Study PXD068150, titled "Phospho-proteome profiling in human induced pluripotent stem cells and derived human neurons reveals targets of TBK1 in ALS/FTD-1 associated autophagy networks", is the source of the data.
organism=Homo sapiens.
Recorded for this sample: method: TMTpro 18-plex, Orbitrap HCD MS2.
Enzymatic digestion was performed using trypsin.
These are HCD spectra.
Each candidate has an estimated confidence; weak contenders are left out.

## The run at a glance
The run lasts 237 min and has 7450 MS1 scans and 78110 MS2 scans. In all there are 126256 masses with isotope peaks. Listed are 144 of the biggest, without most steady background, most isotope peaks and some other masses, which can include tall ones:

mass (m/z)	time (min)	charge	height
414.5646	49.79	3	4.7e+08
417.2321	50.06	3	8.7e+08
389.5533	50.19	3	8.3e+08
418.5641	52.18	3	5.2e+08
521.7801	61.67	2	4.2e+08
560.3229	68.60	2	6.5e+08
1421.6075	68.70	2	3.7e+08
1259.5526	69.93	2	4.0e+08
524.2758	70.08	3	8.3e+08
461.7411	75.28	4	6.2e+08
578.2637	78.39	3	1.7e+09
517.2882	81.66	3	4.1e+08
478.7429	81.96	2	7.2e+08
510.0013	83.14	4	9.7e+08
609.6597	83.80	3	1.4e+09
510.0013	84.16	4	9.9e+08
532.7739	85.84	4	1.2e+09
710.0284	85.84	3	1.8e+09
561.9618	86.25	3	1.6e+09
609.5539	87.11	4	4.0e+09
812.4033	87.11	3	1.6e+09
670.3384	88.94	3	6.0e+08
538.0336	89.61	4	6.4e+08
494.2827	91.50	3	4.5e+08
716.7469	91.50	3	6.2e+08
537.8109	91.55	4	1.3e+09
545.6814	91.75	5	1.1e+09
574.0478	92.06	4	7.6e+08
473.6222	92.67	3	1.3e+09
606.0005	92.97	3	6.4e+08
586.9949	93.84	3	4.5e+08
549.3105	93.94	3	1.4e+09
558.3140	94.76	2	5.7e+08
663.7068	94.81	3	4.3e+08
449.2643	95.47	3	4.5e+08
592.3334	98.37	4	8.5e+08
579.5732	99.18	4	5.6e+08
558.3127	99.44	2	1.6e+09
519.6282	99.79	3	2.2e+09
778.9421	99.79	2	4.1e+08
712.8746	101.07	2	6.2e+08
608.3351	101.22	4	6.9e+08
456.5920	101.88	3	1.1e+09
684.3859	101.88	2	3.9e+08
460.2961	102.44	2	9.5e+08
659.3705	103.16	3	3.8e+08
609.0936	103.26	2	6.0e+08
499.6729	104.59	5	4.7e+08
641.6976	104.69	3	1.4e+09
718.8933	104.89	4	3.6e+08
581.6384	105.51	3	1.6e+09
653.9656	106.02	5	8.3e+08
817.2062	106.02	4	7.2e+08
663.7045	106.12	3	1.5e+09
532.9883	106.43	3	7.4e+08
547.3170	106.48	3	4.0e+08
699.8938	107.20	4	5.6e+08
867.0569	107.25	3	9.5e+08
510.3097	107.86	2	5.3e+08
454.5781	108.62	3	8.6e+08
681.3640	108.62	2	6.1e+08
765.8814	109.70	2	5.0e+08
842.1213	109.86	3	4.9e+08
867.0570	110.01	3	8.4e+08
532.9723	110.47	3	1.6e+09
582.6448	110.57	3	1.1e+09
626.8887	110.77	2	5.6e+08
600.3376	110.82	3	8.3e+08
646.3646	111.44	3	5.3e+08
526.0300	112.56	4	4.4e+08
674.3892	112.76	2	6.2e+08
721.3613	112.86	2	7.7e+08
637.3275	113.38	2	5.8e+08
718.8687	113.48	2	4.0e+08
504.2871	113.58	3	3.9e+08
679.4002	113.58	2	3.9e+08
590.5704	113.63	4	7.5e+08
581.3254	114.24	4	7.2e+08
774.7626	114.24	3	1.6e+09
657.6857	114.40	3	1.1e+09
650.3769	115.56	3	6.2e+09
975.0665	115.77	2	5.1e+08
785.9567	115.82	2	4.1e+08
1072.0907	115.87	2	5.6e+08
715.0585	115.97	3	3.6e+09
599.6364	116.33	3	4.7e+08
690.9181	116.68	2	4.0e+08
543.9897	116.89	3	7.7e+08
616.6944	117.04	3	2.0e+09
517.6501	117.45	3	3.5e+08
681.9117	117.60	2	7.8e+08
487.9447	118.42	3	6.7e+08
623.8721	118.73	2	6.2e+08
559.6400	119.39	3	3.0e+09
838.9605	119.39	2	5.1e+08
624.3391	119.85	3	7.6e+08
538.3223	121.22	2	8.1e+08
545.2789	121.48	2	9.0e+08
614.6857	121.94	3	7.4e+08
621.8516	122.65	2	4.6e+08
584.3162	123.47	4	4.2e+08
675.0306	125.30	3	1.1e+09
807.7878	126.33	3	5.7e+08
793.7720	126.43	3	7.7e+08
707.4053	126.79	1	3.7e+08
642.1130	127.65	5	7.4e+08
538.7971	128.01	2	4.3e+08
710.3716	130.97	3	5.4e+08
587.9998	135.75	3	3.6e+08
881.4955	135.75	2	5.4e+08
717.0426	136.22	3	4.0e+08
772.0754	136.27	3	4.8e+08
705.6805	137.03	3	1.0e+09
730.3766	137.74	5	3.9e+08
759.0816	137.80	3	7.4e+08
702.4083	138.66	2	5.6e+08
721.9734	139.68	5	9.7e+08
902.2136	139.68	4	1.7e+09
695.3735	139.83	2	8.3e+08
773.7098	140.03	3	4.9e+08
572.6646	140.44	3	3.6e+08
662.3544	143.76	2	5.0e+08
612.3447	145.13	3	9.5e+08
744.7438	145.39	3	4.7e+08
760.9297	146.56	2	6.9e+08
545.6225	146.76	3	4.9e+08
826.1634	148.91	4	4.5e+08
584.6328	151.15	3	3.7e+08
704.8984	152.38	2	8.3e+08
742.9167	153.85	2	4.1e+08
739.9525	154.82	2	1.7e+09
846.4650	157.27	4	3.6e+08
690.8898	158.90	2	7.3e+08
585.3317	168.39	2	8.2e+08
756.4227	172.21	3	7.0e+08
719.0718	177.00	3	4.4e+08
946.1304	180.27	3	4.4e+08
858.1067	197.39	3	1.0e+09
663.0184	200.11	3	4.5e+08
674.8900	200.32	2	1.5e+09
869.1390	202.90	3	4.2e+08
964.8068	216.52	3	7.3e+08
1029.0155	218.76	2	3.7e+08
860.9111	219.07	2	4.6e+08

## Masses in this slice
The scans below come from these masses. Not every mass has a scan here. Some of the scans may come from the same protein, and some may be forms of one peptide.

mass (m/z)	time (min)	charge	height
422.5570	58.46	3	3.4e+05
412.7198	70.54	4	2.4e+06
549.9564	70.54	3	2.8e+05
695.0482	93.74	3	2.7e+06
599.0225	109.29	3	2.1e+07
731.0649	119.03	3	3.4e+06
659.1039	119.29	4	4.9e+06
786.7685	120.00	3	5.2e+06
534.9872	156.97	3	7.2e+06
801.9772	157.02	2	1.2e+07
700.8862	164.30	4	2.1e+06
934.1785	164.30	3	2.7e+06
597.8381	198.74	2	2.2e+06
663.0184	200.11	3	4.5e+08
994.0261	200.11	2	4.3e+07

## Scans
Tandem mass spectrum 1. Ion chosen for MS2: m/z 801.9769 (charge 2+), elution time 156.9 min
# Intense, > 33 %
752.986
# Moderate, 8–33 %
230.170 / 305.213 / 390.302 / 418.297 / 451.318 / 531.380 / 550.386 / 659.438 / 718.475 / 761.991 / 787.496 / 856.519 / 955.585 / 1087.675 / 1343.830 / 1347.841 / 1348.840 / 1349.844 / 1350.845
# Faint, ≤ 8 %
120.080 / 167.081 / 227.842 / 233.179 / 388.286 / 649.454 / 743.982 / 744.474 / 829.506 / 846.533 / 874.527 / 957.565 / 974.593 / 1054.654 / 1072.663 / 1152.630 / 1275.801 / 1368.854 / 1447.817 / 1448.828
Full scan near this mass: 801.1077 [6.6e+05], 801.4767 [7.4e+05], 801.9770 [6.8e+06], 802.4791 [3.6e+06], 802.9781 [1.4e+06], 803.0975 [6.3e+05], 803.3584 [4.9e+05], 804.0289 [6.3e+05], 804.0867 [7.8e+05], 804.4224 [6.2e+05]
Sequence: [TMTpro]-ILQQS[Phospho]VVK[TMTpro]
Confidence: very high
Ions assigned: parent-H3PO4++ (752.986); b1 (418.297); y1 (451.318); b2 (531.380); tag ion (305.213); a1 (390.302); b3 (659.438); y7-H3PO4 (1087.675); y2 (550.386); b5-H3PO4 (856.519); b6-H3PO4 (955.585); y4-H3PO4 (718.475); b4 (787.496); y3 (649.454); b7-H3PO4 (1054.654); y5-H3PO4 (846.533); y6-H3PO4 (974.593); b7 (1152.630)

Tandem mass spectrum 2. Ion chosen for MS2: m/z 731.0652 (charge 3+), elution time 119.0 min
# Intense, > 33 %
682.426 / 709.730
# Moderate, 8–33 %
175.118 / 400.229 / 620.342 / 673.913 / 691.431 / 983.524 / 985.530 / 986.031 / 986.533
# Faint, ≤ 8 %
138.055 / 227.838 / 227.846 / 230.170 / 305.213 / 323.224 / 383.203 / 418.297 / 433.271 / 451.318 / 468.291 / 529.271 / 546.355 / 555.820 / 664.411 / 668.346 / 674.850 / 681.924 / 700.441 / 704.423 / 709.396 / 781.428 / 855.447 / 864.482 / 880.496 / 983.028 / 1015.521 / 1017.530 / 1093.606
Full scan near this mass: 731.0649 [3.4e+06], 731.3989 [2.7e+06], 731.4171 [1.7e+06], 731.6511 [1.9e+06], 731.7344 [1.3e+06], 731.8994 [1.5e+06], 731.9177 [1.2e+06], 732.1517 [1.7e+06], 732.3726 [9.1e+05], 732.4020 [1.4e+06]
Sequence: [TMTpro]-LQSAM[Oxidation]TEGGVVLREPQR
Confidence: very high
Ions assigned: parent-CH4SO+++ (709.730); y1 (175.118); y3 (400.229); y11++ (620.342); tag ion (305.213); y10++ (555.820); b4 (704.423); y6-NH3 (781.428); y7-NH3 (880.496); b1 (418.297); y10-NH3 (1093.606); b2 (546.355); y4 (529.271); y5-NH3 (668.346); y3-NH3 (383.203)

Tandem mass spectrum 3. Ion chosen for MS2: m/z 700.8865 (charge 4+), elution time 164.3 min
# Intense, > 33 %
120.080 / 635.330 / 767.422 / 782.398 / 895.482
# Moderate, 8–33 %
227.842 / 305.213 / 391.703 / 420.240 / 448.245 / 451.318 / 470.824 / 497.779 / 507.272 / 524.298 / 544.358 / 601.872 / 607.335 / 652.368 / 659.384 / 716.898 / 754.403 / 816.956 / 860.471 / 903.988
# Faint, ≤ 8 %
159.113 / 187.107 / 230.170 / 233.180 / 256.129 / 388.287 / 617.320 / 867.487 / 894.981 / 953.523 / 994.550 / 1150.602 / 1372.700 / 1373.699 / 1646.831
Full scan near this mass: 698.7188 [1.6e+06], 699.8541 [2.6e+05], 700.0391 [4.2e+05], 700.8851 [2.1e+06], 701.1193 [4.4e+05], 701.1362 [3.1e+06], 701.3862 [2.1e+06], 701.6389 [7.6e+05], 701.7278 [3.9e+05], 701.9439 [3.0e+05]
Sequence: [TMTpro]-DSQFLVSSVTDDDFGK[TMTpro]K[TMTpro]
Confidence: very high
Ions assigned: b4 (782.398); b3 (635.330); imm(F) (120.080); b5 (895.482); y8++ (767.422); y11++ (903.988); y1 (451.318); y7++ (716.898); a4 (754.403); y4++ (544.358); y6++ (659.384); y5++ (601.872); a3 (607.335); b2 (507.272); y3++ (470.824); y10++ (860.471); b1 (420.240); y9++ (816.956); tag ion (305.213); y12++ (953.523); b6 (994.550); b3-H2O (617.320); internal-VS-CO (159.113); b8-H2O (1150.602); a5 (867.487); internal-VS (187.107); y11-H2O++ (894.981)

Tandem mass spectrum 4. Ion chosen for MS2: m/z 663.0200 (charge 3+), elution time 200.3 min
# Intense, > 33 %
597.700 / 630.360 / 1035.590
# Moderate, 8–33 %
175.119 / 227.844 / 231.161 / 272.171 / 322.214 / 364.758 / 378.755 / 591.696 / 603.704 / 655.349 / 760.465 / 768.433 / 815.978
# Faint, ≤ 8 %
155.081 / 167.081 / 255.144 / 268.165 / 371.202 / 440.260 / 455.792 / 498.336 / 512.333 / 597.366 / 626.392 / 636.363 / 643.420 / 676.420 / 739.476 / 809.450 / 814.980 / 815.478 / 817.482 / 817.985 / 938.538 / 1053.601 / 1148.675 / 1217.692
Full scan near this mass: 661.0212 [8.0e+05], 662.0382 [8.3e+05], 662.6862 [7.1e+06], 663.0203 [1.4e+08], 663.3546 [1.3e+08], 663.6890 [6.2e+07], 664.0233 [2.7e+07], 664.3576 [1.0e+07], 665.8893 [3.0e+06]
Sequence: [TMTpro]-RLS[Phospho]LPGLLSQVS[Phospho]PR
Confidence: very high
Ions assigned: parent-H3PO4+++ (630.360); y10-H3PO4 (1035.590); b3-H3PO4++ (322.214); y2 (272.171); b4-H3PO4++ (378.755); y6-H3PO4 (655.349); y1 (175.119); b1++ (231.161); y7-H3PO4 (768.433); y9-H3PO4 (938.538); y11-H3PO4 (1148.675); internal-LPG (268.165); internal-PG (155.081); b10-H3PO4++ (676.420); y2-NH3 (255.144); b7-H3PO4++ (512.333); b3-H3PO4 (643.420); b8-NH3 (1217.692); b6-H3PO4++ (455.792); b3++ (371.202); y4-H3PO4 (440.260); b12-H3PO4++ (809.450)

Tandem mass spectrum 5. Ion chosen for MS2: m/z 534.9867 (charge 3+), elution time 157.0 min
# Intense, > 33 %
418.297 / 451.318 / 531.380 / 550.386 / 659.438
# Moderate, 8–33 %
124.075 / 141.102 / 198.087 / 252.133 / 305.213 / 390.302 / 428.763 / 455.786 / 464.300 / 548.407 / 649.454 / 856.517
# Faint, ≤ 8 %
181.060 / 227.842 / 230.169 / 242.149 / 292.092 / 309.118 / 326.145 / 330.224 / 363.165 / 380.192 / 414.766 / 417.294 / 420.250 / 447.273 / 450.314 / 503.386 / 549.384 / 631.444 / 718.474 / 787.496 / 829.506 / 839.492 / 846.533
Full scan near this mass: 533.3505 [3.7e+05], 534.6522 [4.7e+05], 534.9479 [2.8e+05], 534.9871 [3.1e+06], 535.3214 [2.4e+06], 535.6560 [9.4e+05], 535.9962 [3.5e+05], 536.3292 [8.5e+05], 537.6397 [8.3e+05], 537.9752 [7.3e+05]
The same neutral mass as scan 1, at another charge and at about the same time. Shared peaks include scan 1's b1, b2, b3, b4, y1, y2 and y3.
Sequence: [TMTpro]-ILQQS[Phospho]VVK[TMTpro]
Confidence: very high
Ions assigned: y1 (451.318); y2 (550.386); b1 (418.297); b2 (531.380); b3 (659.438); b5-H3PO4 (856.517); a1 (390.302); tag ion (305.213); y3 (649.454); y4-H3PO4 (718.474); b4 (787.496); a3 (631.444); a2 (503.386); internal-LQ (242.149); y5-H3PO4 (846.533)

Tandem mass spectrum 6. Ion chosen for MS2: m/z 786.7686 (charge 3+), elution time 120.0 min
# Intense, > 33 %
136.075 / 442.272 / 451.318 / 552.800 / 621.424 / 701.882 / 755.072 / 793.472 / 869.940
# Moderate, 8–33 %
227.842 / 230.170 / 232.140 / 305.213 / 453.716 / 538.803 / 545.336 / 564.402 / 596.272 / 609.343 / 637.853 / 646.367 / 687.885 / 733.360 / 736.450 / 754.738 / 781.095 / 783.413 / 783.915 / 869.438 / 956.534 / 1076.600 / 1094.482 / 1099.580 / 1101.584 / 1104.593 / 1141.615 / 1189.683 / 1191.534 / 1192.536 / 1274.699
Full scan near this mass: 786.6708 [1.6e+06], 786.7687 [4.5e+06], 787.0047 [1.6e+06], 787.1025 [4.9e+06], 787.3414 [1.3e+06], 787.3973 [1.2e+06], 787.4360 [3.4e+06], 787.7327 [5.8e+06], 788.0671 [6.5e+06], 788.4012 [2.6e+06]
Sequence: [TMTpro]-RTPESTQIGQYGN[Deamidated]GLK[TMTpro]
Confidence: very high
Ions assigned: imm(Y) (136.075); y3 (621.424); y5 (793.472); y1 (451.318); b7++ (552.800); b10++ (701.882); b13++ isotope (869.940); y4 (736.450); y6 (956.534); b9++ (637.853); b7 (1104.593); b13++ (869.438); b8++ (609.343); a7 (1076.600); b11++ isotope (783.915); b9 (1274.699); y2 (564.402); b11++ (783.413); y8 (1141.615); tag ion (305.213); b2-NH3 (545.336); parent-NH3+++ (781.095)

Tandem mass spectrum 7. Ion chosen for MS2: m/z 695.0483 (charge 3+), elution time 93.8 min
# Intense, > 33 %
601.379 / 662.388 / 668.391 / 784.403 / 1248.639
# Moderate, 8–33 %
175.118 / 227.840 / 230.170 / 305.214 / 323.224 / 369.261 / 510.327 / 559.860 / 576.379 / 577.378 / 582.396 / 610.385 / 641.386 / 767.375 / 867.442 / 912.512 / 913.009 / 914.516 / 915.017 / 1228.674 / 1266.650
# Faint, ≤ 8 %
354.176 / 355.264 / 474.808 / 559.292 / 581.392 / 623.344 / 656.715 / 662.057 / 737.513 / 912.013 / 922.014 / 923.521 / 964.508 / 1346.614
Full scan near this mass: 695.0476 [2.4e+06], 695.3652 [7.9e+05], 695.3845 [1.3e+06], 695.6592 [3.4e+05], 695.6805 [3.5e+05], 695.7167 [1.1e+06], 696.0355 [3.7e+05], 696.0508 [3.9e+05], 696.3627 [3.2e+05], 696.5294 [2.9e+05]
Sequence: [TMTpro]-K[TMTpro]PGGAVT[Phospho]PQQQQR
Confidence: very high
Ions assigned: y6 (784.403); parent-H3PO4+++ (662.388); y12-H3PO4 (1248.639); b7-H3PO4++ (601.379); b1++ (369.261); y1 (175.118); b5++ (510.327); tag ion (305.214); y7-H3PO4 (867.442); b6++ (559.860); y6-NH3 (767.375); b4++ (474.808); y4 (559.292); b1 (737.513); y12 (1346.614); internal-PQQ (354.176)

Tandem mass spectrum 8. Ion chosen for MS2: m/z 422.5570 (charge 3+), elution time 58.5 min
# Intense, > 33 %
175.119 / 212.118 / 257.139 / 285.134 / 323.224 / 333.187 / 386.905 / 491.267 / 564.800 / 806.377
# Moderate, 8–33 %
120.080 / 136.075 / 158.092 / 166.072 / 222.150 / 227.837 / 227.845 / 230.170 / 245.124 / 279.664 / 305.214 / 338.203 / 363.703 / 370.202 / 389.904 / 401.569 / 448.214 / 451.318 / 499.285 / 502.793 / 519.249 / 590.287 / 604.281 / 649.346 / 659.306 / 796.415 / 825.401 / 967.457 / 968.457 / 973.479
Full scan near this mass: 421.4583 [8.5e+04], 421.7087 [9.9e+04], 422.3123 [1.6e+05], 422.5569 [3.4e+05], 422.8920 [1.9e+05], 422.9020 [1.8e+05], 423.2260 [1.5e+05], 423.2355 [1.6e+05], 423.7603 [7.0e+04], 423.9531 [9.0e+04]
Sequence: [TMTpro]-HFSAADASR
Confidence: very high
Ions assigned: y1 (175.119); y3 (333.187); y8-H2O (806.377); y6 (590.287); tag ion (305.214); y1-NH3 (158.092); y4 (448.214); imm(F) (120.080); y2-NH3 (245.124); y7-H2O (659.306); y5 (519.249)

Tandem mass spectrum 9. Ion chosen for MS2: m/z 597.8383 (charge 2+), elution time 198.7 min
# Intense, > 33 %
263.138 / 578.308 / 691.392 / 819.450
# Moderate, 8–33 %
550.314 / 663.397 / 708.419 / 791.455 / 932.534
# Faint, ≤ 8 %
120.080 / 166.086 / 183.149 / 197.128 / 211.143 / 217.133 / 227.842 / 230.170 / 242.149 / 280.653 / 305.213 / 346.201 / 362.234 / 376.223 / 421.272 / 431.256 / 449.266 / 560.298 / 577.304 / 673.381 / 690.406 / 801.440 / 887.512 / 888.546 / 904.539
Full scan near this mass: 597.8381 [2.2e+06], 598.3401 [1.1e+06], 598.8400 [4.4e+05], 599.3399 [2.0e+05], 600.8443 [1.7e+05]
Sequence: [TMTpro]-GSELQLPF
Confidence: very high
Ions assigned: y2 (263.138); b3 (578.308); b5 (819.450); b4 (691.392); b6 (932.534); a3 (550.314); a5 (791.455); a4 (663.397); b2 (449.266); a6 (904.539); b1 (362.234); y3 (376.223); internal-LQ (242.149); y1 (166.086); a2 (421.272); internal-LP (211.143); b3-H2O (560.298); b2-H2O (431.256); internal-LP-CO (183.149); tag ion (305.213); b4-H2O (673.381); imm(F) (120.080); b5-H2O (801.440)

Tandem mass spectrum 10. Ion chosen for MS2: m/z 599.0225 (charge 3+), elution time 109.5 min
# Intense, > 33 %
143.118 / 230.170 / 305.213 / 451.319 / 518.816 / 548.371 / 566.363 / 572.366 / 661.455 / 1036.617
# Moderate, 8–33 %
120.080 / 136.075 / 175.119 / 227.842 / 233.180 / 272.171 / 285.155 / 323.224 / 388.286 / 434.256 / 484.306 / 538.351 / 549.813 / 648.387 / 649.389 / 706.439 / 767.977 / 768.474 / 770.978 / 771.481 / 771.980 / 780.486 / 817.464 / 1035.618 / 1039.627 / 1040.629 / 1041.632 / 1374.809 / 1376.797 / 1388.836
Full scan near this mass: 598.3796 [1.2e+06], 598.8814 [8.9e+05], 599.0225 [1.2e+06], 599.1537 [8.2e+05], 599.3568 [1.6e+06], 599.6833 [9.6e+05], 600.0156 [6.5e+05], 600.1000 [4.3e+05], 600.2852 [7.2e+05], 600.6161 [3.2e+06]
Sequence: [TMTpro]-K[TMTpro]TES[Phospho]PIK[TMTpro]
Confidence: very low
Ions assigned: parent-H3PO4+++ (566.363); y1 (451.319); b4-H3PO4++ (518.816); y3 (661.455); tag ion (305.213); b4-H3PO4 (1036.617); b3++ (484.306)

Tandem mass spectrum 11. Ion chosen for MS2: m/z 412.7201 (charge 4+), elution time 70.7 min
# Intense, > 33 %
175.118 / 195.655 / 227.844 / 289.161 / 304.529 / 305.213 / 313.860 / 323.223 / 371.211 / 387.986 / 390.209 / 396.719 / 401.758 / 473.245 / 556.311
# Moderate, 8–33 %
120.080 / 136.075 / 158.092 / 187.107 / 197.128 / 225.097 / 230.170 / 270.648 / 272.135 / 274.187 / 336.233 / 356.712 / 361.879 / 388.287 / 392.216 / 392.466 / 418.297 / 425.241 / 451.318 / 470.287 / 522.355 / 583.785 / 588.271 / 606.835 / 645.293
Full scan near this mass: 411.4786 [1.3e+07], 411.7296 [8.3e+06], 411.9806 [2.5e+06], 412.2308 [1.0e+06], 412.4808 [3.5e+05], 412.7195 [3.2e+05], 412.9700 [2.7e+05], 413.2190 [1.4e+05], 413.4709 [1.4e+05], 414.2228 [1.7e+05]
Sequence: [TMTpro]-IIRDHGDM[Oxidation]TNR
Confidence: very high
Ions assigned: y1 (175.118); tag ion (305.213); y2 (289.161); y3 (390.209); parent-CH4SO++++ (396.719); b4++ (401.758); b7++ (556.311); y4-CH4SO (473.245); b7+++ (371.211); b5+++ (313.860); y2-NH3 (272.135); b1 (418.297); b5++ (470.287); y1-NH3 (158.092); y6-CH4SO (645.293); y5-CH4SO (588.271)

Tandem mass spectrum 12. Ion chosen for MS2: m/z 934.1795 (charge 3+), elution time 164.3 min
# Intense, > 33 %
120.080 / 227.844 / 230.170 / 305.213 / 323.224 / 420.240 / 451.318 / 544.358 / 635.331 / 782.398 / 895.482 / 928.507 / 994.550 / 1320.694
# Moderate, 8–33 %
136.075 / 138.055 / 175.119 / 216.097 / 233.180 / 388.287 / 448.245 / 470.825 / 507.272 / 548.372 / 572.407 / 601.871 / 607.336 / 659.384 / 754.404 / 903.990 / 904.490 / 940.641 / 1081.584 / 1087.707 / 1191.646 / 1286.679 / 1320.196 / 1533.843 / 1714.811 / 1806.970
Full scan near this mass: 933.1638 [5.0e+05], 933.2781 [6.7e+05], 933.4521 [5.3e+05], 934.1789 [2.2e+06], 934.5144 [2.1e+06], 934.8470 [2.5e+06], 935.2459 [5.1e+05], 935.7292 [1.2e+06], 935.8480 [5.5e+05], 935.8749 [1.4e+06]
Same neutral mass as scan 3, in a different charge state and at about the same time. Recurring here: that scan's b5, b6, y1, y3++, y4++, y5++, y6++ and y11++.
Sequence: [TMTpro]-DSQFLVSSVTDDDFGK[TMTpro]K[TMTpro]
Confidence: very high
Ions assigned: b4 (782.398); y1 (451.318); b3 (635.331); b5 (895.482); imm(F) (120.080); b6 (994.550); b1 (420.240); tag ion (305.213); y4++ (544.358); parent-NH3+++ (928.507); y5++ (601.871); a4 (754.404); y6++ (659.384); internal-SQ (216.097); y8 (1533.843); y11++ isotope (904.490); b7 (1081.584); y11 (1806.970); y3 (940.641); b2 (507.272); a3 (607.336); y4 (1087.707); y11++ (903.990); y3++ (470.825)

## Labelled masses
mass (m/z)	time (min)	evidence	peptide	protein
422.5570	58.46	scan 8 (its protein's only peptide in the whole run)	[TMTpro]-HFSAADASR	UBL4A (rests on one peptide)
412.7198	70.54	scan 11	[TMTpro]-IIRDHGDM[Oxidation]TNR	PRPF8
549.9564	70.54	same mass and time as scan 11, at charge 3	[TMTpro]-IIRDHGDM[Oxidation]TNR	PRPF8
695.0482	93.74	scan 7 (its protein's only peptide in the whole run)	[TMTpro]-K[TMTpro]PGGAVT[Phospho]PQQQQR	ADCY5 (rests on one peptide)
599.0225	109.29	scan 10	[TMTpro]-K[TMTpro]TES[Phospho]PIK[TMTpro] (only a guess)	MORC2, if the peptide is right
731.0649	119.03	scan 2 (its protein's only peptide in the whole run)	[TMTpro]-LQSAM[Oxidation]TEGGVVLREPQR	MRPL18 (rests on one peptide)
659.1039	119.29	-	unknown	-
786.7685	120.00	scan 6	[TMTpro]-RTPESTQIGQYGN[Deamidated]GLK[TMTpro]	MORC2
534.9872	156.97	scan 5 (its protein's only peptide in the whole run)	[TMTpro]-ILQQS[Phospho]VVK[TMTpro]	PDCL3 (rests on one peptide)
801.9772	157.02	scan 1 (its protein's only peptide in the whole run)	[TMTpro]-ILQQS[Phospho]VVK[TMTpro]	PDCL3 (rests on one peptide)
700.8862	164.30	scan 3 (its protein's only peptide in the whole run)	[TMTpro]-DSQFLVSSVTDDDFGK[TMTpro]K[TMTpro]	NFXL1 (rests on one peptide)
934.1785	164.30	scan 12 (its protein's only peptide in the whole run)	[TMTpro]-DSQFLVSSVTDDDFGK[TMTpro]K[TMTpro]	NFXL1 (rests on one peptide)
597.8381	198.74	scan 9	[TMTpro]-GSELQLPF	PRPF8
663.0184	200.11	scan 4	[TMTpro]-RLS[Phospho]LPGLLSQVS[Phospho]PR	ALS2
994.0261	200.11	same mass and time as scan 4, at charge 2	[TMTpro]-RLS[Phospho]LPGLLSQVS[Phospho]PR	ALS2

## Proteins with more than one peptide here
- Scans 9 and 11: 2 peptides of Pre-mRNA-processing-splicing factor 8 (PRPF8, Q6P2Q9). These scans cover residues 69-79 and 1886-1893 of its 2335 residues.